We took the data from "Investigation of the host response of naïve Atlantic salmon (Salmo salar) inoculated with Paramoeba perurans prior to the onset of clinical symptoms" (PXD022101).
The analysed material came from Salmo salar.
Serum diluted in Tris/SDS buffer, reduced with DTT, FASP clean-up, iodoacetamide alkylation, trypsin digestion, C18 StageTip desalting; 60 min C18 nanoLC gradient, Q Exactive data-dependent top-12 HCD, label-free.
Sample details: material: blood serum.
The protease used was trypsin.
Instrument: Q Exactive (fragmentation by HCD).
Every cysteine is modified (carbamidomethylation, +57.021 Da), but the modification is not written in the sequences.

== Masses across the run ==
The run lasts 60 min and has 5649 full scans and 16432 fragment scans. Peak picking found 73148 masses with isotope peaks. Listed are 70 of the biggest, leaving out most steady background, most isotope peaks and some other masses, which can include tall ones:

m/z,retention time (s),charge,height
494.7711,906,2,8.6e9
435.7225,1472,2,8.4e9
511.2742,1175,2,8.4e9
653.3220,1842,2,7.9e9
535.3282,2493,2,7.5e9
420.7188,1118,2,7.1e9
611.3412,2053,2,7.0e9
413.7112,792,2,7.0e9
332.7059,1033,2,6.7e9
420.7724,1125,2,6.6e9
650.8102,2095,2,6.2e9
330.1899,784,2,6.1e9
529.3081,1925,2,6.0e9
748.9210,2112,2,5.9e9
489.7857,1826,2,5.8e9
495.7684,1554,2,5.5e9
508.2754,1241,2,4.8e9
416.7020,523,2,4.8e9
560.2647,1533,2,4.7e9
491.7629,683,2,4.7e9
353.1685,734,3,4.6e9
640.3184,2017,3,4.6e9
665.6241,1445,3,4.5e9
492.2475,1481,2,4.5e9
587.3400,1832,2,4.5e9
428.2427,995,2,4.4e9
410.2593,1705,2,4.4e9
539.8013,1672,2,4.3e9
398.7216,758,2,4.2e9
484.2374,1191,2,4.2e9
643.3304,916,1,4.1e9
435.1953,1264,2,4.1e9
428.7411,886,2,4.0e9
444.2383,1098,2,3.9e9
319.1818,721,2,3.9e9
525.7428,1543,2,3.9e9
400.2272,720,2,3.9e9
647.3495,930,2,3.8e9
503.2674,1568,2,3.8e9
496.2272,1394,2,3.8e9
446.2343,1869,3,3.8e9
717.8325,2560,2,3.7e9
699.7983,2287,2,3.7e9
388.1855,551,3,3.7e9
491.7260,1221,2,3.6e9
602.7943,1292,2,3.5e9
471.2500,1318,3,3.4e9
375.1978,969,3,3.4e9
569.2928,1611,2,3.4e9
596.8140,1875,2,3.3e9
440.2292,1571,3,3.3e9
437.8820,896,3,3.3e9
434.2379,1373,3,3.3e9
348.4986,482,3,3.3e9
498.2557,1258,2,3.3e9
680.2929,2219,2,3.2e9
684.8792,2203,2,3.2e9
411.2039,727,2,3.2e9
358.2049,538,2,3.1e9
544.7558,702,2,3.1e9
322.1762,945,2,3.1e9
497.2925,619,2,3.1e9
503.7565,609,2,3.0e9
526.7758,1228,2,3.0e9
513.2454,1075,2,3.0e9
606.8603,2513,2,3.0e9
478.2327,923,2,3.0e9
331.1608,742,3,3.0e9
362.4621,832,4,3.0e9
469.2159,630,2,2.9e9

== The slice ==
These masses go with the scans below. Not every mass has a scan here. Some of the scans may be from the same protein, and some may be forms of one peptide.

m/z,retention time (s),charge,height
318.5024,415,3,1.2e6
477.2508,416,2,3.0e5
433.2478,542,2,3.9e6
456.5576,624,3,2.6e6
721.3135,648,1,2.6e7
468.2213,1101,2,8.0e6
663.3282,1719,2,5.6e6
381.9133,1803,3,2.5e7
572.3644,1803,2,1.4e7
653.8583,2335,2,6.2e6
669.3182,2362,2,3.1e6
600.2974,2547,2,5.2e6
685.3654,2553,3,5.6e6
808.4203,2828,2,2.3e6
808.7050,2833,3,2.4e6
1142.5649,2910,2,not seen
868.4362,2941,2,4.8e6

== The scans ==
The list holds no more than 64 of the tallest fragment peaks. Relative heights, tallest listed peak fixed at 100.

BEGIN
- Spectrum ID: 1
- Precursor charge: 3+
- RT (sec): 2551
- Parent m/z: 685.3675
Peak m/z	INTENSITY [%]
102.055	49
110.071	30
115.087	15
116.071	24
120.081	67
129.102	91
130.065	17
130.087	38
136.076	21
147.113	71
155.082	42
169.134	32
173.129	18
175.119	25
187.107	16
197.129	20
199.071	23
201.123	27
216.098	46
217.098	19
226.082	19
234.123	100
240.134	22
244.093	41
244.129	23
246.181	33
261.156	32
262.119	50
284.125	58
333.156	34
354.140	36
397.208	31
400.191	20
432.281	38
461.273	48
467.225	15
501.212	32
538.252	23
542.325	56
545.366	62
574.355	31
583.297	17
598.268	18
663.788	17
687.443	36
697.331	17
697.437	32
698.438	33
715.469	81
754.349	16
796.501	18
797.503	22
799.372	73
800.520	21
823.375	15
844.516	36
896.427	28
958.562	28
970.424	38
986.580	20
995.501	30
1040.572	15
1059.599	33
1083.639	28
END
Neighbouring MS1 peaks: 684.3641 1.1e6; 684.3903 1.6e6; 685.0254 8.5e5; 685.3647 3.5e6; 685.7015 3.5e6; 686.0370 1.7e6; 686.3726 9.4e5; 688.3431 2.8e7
Ions assigned: 102.055 (immonium E), 110.071 (immonium H), 120.081 (immonium F), 129.102 (y1-18), 130.087 (y1-17), 147.113 (y1), 169.134 (int PV-28), 173.129 (y3^2), 187.107 (int SV), 197.129 (int PV), 201.123 (int VT), 216.098 (int TN), 226.082 (int NE-18), 234.123 (a2), 244.093 (int NE), 246.181 (y2), 262.119 (b2), 333.156 (b3), 354.140 (int HTD), 400.191 (b7^2), 432.281 (y4), 467.225 (int IHTD), 545.366 (y5), 583.297 (b5), 715.469 (y7), 799.372 (b7), 844.516 (y8), 896.427 (b8), 958.562 (y9), 995.501 (b9), 1059.599 (y10)
Candidate: NFAIHTDPVTNEGILSVVK, confident
Protein: Cadherin-15 (LOC106587258, A0A1S3PTJ3)

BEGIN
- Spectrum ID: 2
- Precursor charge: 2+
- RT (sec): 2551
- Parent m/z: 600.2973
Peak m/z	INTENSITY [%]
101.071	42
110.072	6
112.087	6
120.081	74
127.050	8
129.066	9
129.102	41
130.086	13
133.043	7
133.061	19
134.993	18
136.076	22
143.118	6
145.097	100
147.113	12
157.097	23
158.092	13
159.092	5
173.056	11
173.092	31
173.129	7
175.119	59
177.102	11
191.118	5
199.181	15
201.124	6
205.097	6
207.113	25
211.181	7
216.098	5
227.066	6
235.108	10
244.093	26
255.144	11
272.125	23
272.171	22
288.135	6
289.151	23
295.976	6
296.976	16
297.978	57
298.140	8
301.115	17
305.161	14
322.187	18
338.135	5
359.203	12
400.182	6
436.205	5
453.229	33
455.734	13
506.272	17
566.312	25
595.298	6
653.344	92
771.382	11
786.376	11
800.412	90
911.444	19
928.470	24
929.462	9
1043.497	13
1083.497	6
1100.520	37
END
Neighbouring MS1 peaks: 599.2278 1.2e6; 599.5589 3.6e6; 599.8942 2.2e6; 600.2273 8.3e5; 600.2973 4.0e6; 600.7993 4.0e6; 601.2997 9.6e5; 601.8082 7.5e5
Ions assigned: 101.071 (immonium Q), 112.087 (immonium R-17), 120.081 (immonium F), 129.102 (a2), 157.097 (b2), 158.092 (y1-17), 173.056 (int GD), 173.129 (int SL-28), 175.119 (y1), 201.124 (int SL), 207.113 (int FS-28), 216.098 (int DQ-28), 235.108 (int FS), 244.093 (int DQ), 272.125 (b3), 301.115 (int GDQ), 305.161 (y2-17), 322.187 (y2), 400.182 (b4), 436.205 (y3-17), 453.229 (y3), 455.734 (y7-18^2), 566.312 (y4), 653.344 (y5), 800.412 (y6), 911.444 (y7-17), 928.470 (y7), 1043.497 (y8), 1083.497 (y9-17), 1100.520 (y9)
Candidate: VGDQFSLMFR, confident
Protein: Tubulin beta chain (LOC106566109, A0A1S3LF35)

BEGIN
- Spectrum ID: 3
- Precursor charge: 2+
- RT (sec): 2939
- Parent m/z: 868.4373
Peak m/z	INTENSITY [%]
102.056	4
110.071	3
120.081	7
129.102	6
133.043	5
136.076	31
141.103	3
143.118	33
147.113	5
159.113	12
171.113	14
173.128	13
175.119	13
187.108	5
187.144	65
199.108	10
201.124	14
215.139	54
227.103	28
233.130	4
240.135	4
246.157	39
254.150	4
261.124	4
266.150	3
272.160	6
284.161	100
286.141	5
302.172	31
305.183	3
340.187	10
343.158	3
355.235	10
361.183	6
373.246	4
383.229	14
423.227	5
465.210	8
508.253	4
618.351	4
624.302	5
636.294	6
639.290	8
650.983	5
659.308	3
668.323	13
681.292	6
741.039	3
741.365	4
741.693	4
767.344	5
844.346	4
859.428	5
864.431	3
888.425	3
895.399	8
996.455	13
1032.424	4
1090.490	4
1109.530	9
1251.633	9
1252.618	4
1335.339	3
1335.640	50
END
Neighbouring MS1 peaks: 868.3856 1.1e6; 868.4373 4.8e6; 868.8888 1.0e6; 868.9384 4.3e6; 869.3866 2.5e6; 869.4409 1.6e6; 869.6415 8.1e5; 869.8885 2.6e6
Ions assigned: 102.056 (immonium E), 120.081 (immonium F), 159.113 (int SV-28), 173.128 (int LS-28), 175.119 (y1), 187.108 (int SV), 187.144 (a2), 199.108 (int PE-28), 201.124 (int LS), 215.139 (b2), 227.103 (int PE), 246.157 (y2), 284.161 (b3-18), 302.172 (b3), 340.187 (int PEL), 361.183 (y3), 383.229 (b4-18), 508.253 (y4), 639.290 (y5), 668.323 (y11^2), 859.428 (precursor-18^2), 996.455 (y8), 1335.640 (y11)
Candidate: TLSVPELTQQMFDAR, confident
Protein: Tubulin beta chain (LOC106566109, A0A1S3LF35)

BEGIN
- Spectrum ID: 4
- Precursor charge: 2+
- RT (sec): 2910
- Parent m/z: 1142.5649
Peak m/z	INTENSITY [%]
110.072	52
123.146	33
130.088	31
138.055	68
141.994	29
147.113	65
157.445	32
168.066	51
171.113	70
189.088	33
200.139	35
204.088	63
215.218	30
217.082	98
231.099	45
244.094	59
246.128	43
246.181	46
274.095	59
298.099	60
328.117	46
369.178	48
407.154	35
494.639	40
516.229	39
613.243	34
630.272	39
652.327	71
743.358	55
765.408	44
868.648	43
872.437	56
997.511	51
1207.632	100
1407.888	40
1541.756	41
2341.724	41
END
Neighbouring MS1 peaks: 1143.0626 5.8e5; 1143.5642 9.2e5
Ions assigned: 130.088 (y1-17), 147.113 (y1), 171.113 (b2), 189.088 (int DT-28), 217.082 (int DT), 231.099 (int TE), 244.094 (int EN), 246.181 (y2), 369.178 (b4-18), 407.154 (int QYD), 516.229 (b5), 613.243 (b6-17), 630.272 (b6), 652.327 (y5), 743.358 (b7), 765.408 (y6), 997.511 (y8), 1207.632 (y10), 1541.756 (y13)
Candidate: AVDTENIYGNPITMIQYDVK, confident
Protein: Metalloproteinase inhibitor 2 (TIMP2, B9EQA7)

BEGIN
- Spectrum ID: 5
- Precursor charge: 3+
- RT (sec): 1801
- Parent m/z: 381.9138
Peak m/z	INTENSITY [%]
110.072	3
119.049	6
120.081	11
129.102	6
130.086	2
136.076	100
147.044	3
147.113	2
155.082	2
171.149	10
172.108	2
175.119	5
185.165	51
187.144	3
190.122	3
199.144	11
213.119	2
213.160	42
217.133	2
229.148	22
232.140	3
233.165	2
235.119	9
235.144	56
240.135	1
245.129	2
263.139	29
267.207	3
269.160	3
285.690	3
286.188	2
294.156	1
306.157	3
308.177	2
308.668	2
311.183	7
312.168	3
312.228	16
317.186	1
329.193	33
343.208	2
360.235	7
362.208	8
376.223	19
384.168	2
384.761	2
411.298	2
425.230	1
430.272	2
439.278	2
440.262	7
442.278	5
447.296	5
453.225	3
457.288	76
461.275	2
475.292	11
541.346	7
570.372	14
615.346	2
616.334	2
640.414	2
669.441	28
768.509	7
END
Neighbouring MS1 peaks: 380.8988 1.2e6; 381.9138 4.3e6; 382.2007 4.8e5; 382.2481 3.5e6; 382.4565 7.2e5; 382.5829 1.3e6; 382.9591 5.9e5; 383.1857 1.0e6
Ions assigned: 129.102 (y1-18), 130.086 (y1-17), 136.076 (immonium Y), 147.113 (y1), 155.082 (int PG), 171.149 (int VV-28), 172.108 (y3-17^2), 185.165 (int VI-28), 199.144 (int VV), 213.160 (int VI), 229.148 (y4^2), 235.144 (a2), 245.129 (b2-18), 263.139 (b2), 285.690 (y5^2), 286.188 (y2-17), 311.183 (int PGR), 312.228 (int VIV), 343.208 (y3-17), 360.235 (y3), 376.223 (b3), 384.761 (y7^2), 411.298 (int VIVV), 439.278 (y4-18), 440.262 (y4-17), 447.296 (a4), 457.288 (y4), 475.292 (b4), 570.372 (y5), 669.441 (y6), 768.509 (y7)
Candidate: YVIVVIPGRK, confident
Protein: Uncharacterized protein isoform X1 (LOC106581124, A0ABM3DIW4)

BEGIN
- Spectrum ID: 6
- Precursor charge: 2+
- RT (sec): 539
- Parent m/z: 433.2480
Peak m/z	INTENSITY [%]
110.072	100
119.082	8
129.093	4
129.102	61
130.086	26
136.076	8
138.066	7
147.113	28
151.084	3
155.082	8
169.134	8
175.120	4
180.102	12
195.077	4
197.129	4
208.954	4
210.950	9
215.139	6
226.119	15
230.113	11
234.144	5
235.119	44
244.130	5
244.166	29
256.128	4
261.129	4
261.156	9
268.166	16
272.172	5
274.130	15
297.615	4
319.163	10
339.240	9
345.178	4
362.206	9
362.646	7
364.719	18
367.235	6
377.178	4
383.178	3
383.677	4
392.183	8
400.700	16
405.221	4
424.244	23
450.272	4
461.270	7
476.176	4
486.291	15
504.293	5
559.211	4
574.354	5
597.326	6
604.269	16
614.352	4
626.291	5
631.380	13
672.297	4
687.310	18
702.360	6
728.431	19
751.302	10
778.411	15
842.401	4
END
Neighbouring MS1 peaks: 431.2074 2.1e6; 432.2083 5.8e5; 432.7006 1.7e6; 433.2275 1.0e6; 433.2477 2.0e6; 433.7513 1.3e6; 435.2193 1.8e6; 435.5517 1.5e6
Ions assigned: 110.072 (immonium H), 129.102 (y1-18), 130.086 (y1-17), 147.113 (y1), 155.082 (int PG), 235.119 (b2), 244.130 (y2-17), 261.156 (y2), 268.166 (int PGL), 274.130 (b3-18), 345.178 (y3-17), 362.206 (y3), 364.719 (y7^2), 367.235 (int PGLV), 405.221 (b4), 424.244 (precursor-18^2), 461.270 (y4), 504.293 (b5), 574.354 (y5), 614.352 (y6-17), 631.380 (y6), 702.360 (b7-17), 728.431 (y7)
Candidate: HPGLVTNK, confident
Protein: Coagulation factor X (proza, A0ABM3EXT5)

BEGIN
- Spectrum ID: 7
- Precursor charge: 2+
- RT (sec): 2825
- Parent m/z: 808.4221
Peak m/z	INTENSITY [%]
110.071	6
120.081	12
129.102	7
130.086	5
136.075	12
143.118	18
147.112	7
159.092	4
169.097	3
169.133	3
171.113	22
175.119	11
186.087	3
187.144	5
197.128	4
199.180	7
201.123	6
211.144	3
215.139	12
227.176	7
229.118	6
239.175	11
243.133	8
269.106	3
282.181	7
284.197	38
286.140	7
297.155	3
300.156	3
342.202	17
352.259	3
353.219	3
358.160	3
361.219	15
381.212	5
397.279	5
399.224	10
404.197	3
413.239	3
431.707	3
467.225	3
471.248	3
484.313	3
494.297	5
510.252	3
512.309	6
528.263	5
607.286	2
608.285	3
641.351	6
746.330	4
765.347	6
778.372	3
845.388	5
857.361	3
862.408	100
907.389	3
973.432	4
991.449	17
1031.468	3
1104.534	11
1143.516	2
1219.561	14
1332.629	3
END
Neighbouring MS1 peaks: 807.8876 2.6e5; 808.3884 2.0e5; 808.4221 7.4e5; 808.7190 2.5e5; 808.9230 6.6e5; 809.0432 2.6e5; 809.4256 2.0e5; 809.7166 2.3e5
Ions assigned: 143.118 (a2), 171.113 (b2), 175.119 (y1), 199.180 (int LL-28), 201.123 (int LD-28), 215.139 (int LE-28), 227.176 (int LL), 229.118 (int LD), 243.133 (int LE), 284.197 (b3), 342.202 (int LLD), 358.160 (int DLE), 361.219 (y3), 397.279 (b4), 431.707 (y8^2), 471.248 (int LDLE), 484.313 (a5), 494.297 (b5-18), 512.309 (b5), 607.286 (y5), 765.347 (y7), 845.388 (y8-17), 862.408 (y8), 973.432 (y9-18), 991.449 (y9), 1104.534 (y10), 1219.561 (y11)
Candidate: GLLLDLEPGTMDSVR, confident
Protein: Tubulin beta chain (LOC106566109, A0A1S3LF35)

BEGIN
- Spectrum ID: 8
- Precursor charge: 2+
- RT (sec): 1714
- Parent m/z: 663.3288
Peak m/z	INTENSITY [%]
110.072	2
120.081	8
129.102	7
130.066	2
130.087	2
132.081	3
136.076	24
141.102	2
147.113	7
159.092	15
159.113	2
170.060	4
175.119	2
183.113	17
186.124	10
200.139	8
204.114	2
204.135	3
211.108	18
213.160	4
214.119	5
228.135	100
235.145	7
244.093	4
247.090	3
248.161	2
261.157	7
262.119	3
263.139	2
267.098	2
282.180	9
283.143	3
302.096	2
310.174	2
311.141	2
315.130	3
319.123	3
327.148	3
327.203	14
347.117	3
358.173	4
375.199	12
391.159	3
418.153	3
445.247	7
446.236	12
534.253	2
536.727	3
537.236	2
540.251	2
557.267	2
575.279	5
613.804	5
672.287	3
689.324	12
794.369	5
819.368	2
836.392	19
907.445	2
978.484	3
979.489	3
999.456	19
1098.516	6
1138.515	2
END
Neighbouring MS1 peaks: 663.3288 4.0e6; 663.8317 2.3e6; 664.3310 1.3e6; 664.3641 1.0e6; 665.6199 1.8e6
Ions assigned: 120.081 (immonium F), 129.102 (y1-18), 130.087 (y1-17), 136.076 (immonium Y), 147.113 (y1), 186.124 (y2-18), 200.139 (a2), 204.135 (y2), 211.108 (b2-17), 214.119 (int NV), 228.135 (b2), 235.145 (int VY-28), 244.093 (int NE), 261.157 (y3), 262.119 (int FN), 263.139 (int VY), 283.143 (int YF-28), 310.174 (b3-17), 311.141 (int YF), 315.130 (int NEA), 327.203 (b3), 358.173 (y4-17), 375.199 (y4), 391.159 (int FNE), 446.236 (y5), 557.267 (y6-18), 575.279 (y6), 689.324 (y7), 819.368 (y8-17), 836.392 (y8), 999.456 (y9), 1098.516 (y10)
Candidate: LNVYFNEANGGK, confident
Protein: Tubulin beta chain (LOC106566109, A0A1S3LF35)

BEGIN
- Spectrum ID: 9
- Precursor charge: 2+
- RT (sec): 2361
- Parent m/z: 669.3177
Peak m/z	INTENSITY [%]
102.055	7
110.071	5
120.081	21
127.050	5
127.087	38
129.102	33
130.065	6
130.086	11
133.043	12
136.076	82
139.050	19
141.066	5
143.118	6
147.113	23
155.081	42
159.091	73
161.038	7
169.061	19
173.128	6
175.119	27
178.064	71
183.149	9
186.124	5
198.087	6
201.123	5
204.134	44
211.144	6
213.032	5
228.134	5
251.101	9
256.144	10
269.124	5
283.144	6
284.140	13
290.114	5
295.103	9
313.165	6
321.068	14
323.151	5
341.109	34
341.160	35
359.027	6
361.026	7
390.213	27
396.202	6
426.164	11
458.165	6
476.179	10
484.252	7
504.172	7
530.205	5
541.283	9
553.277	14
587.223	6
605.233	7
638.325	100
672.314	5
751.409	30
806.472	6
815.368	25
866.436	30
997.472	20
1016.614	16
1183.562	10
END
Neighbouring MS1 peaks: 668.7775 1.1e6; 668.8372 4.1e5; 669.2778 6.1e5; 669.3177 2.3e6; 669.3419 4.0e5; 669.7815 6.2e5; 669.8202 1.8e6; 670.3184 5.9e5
Ions assigned: 127.087 (a2), 155.081 (b2), 159.091 (immonium W), 175.119 (y1), 313.165 (a3), 323.151 (b3-18), 341.160 (b3), 484.252 (y4), 530.205 (int PWMD), 587.223 (b5), 638.325 (y6), 751.409 (y7), 866.436 (y8), 997.472 (y9), 1183.562 (y10)
Candidate: GPWMDLPGPPDR, confident
Protein: Serglycin (LOC106612465, A0A1S3SXM3)

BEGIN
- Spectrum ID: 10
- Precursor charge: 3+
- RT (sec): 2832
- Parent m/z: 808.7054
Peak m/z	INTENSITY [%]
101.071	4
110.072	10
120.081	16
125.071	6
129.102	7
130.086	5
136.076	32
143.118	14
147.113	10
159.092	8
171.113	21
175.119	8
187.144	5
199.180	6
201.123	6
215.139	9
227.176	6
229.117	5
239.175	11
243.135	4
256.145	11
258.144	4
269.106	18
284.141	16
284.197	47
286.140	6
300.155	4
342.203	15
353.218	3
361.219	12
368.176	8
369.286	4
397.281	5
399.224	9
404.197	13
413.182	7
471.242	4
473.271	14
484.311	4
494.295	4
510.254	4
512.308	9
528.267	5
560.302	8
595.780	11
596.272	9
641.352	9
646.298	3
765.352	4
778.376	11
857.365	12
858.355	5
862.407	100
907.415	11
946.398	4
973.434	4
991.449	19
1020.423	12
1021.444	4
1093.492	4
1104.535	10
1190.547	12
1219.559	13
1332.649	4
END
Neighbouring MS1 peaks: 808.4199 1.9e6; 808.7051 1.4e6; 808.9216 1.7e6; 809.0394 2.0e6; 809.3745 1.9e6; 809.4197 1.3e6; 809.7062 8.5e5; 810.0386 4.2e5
Ions assigned: 101.071 (immonium Q), 110.072 (immonium H), 129.102 (y1-18), 130.086 (y1-17), 136.076 (immonium Y), 147.113 (y1), 159.092 (immonium W), 258.144 (y2-17), 269.106 (b2), 286.140 (int SPT), 368.176 (b3), 413.182 (int PWE), 473.271 (y4), 560.302 (y5), 595.780 (y10^2), 646.298 (y11^2), 778.376 (y7), 857.365 (b7), 907.415 (y8), 1020.423 (b8), 1093.492 (y9), 1190.547 (y10)
Candidate: MHVTLCDYITPWESMSPTQK, confident
Protein: Metalloproteinase inhibitor 2 (TIMP2, B9EQA7)
Likely also present: GLLLDLEPGTMDSVR/2 at m/z 808.42, with 171.113 (b2), 175.119 (y1), 284.197 (b3), 361.219 (y3), 397.281 (b4), 512.308 (b5), 765.352 (y7), 862.407 (y8), 991.449 (y9), 1104.535 (y10), 1219.559 (y11), 1332.649 (y12)

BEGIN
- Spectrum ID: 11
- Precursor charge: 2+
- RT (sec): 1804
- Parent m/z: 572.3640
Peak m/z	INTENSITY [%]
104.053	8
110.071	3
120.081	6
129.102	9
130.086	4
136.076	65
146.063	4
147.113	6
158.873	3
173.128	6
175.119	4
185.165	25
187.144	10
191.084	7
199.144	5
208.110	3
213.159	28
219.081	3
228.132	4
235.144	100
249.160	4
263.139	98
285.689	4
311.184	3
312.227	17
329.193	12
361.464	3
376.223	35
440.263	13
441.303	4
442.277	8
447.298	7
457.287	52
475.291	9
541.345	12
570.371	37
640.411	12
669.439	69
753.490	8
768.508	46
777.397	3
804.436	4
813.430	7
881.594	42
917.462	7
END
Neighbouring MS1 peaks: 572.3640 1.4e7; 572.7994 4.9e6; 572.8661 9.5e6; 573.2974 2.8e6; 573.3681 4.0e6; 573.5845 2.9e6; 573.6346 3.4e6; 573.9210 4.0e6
Same neutral mass as scan 5, at another charge and at about the same time. The peaks in common include that scan's b3, b4, y1, y4, y5, y5^2, y6 and y7.
Ions assigned: 129.102 (y1-18), 130.086 (y1-17), 136.076 (immonium Y), 147.113 (y1), 185.165 (int VI-28), 199.144 (int VV), 213.159 (int VI), 235.144 (a2), 263.139 (b2), 285.689 (y5^2), 311.184 (int PGR), 312.227 (int VIV), 376.223 (b3), 440.263 (y4-17), 441.303 (y8^2), 447.298 (a4), 457.287 (y4), 475.291 (b4), 570.371 (y5), 669.439 (y6), 768.508 (y7), 881.594 (y8)
Candidate: YVIVVIPGRK, confident
Protein: Uncharacterized protein isoform X1 (LOC106581124, A0ABM3DIW4)

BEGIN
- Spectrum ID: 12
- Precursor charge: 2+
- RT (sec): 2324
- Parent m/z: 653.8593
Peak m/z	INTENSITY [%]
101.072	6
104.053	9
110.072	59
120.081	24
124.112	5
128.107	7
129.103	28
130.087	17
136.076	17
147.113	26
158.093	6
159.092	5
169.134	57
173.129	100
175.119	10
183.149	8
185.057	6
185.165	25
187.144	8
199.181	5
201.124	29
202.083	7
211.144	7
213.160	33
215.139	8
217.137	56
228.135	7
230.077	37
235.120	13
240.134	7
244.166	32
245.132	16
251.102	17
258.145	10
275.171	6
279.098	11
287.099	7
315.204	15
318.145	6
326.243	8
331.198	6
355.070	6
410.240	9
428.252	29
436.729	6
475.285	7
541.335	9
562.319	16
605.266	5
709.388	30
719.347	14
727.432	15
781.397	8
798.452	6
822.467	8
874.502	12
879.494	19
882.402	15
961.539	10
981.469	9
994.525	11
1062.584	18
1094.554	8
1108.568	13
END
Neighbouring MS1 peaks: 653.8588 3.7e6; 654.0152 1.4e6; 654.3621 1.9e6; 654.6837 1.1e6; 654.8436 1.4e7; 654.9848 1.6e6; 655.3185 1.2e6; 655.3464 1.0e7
Ions assigned: 104.053 (immonium M), 120.081 (immonium F), 129.103 (y1-18), 130.087 (y1-17), 147.113 (y1), 217.137 (a2), 244.166 (y2), 245.132 (b2), 331.198 (y3), 410.240 (y4-18), 428.252 (y4), 541.335 (y5), 727.432 (y7), 874.502 (y8), 961.539 (y9), 1062.584 (y10)
Candidate: IMTSFSVLPSPK, confident
Protein: Tubulin beta chain (LOC106566109, A0A1S3LF35)
Likely also present: SLNDGLFSSLQK/2 at m/z 654.85, with 201.124 (b2), 275.171 (y2), 475.285 (y4), 562.319 (y5), 709.388 (y6), 822.467 (y7), 879.494 (y8), 994.525 (y9), 1108.568 (y10)

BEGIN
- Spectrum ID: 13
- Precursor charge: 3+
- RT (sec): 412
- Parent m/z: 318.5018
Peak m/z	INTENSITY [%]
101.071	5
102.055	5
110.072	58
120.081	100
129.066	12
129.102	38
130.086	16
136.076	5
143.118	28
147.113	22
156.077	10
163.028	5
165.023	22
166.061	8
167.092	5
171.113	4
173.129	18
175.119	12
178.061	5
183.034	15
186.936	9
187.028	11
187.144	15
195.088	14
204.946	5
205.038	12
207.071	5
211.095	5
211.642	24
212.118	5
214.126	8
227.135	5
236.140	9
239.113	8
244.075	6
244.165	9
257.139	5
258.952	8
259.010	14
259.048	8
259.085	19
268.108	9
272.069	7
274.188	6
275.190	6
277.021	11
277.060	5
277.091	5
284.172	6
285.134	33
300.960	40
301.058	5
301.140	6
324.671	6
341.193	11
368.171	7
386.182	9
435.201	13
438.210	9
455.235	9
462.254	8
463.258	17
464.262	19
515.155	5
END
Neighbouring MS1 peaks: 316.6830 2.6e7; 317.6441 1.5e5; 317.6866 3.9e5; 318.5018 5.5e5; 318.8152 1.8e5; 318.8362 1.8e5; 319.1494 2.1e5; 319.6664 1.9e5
Ions assigned: 110.072 (immonium H), 120.081 (immonium F), 129.102 (y1-18), 130.086 (y1-17), 147.113 (y1), 257.139 (a2), 284.172 (y2), 285.134 (b2), 341.193 (y3), 368.171 (b3-18), 386.182 (b3), 438.210 (y4-17), 455.235 (y4)
Candidate: FHTINGHK, confident
Protein: Heterogeneous nuclear ribonucleoprotein A0 (LOC106611976, A0ABM3F9M0)

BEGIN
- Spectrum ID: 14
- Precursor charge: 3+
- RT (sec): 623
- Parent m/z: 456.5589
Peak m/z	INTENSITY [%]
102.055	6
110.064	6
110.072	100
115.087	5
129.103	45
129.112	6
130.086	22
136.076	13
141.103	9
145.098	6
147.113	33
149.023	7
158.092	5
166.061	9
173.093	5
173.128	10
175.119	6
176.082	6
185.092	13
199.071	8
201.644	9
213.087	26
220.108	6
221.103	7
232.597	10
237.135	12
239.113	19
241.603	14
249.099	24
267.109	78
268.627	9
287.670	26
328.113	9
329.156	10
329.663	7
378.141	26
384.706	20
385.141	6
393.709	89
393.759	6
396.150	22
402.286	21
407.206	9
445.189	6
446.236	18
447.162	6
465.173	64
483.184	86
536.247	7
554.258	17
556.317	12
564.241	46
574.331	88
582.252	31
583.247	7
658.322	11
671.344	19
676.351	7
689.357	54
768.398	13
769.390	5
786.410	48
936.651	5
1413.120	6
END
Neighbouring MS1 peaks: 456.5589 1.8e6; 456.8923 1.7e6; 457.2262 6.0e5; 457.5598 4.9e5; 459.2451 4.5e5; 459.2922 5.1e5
Ions assigned: 102.055 (immonium E), 110.072 (immonium H), 129.103 (y1-18), 129.112 (immonium R), 130.086 (y1-17), 147.113 (y1), 185.092 (int PD-28), 201.644 (y3^2), 213.087 (int PD), 239.113 (a2), 249.099 (b2-18), 267.109 (b2), 287.670 (y5^2), 329.156 (int GDR), 378.141 (b3-18), 384.706 (y7-18^2), 393.709 (y7^2), 396.150 (b3), 402.286 (y3), 465.173 (b4-18), 483.184 (b4), 554.258 (a5), 556.317 (y5-18), 564.241 (b5-18), 574.331 (y5), 582.252 (b5), 671.344 (y6-18), 689.357 (y6), 768.398 (y7-18), 769.390 (y7-17), 786.410 (y7)
Candidate: HEESVPDGDRVK, probable
Protein: Uncharacterized protein (LOC106568918, A0A1S3LWL1)

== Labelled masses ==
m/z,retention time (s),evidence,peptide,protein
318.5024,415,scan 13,FHTINGHK,Heterogeneous nuclear ribonucleoprotein A0 (A0ABM3F9M0)
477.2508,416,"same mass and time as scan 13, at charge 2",FHTINGHK,Heterogeneous nuclear ribonucleoprotein A0 (A0ABM3F9M0)
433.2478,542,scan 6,HPGLVTNK,proza
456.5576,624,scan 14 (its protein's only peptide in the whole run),HEESVPDGDRVK,Uncharacterized protein (A0A1S3LWL1) (rests on one peptide)
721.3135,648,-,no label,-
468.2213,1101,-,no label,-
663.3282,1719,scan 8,LNVYFNEANGGK,Tubulin beta chain (A0A1S3LF35)
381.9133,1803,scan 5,YVIVVIPGRK,Uncharacterized protein isoform X1 (A0ABM3DIW4)
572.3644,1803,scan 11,YVIVVIPGRK,Uncharacterized protein isoform X1 (A0ABM3DIW4)
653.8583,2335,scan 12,IMTSFSVLPSPK,Tubulin beta chain (A0A1S3LF35)
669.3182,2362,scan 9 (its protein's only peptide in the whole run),GPWMDLPGPPDR,Serglycin (A0A1S3SXM3) (rests on one peptide)
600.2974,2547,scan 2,VGDQFSLMFR,Tubulin beta chain (A0A1S3LF35)
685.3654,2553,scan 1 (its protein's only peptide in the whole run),NFAIHTDPVTNEGILSVVK,Cadherin-15 (A0A1S3PTJ3) (rests on one peptide)
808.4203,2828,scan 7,GLLLDLEPGTMDSVR,Tubulin beta chain (A0A1S3LF35)
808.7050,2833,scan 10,MHVTLCDYITPWESMSPTQK,TIMP2
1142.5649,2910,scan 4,AVDTENIYGNPITMIQYDVK,TIMP2
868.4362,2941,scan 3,TLSVPELTQQMFDAR,Tubulin beta chain (A0A1S3LF35)

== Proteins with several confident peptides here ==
- Scans 2, 3, 7, 8 and 12: 5 peptides of Tubulin beta chain (LOC106566109, A0A1S3LF35). These scans cover residues 47-58, 63-77, 163-174, 283-297 and 381-390 of its 476 residues.
- Scans 4 and 10: 2 peptides of Metalloproteinase inhibitor 2 (TIMP2, B9EQA7). These scans cover residues 54-73 and 121-140 of its 219 residues.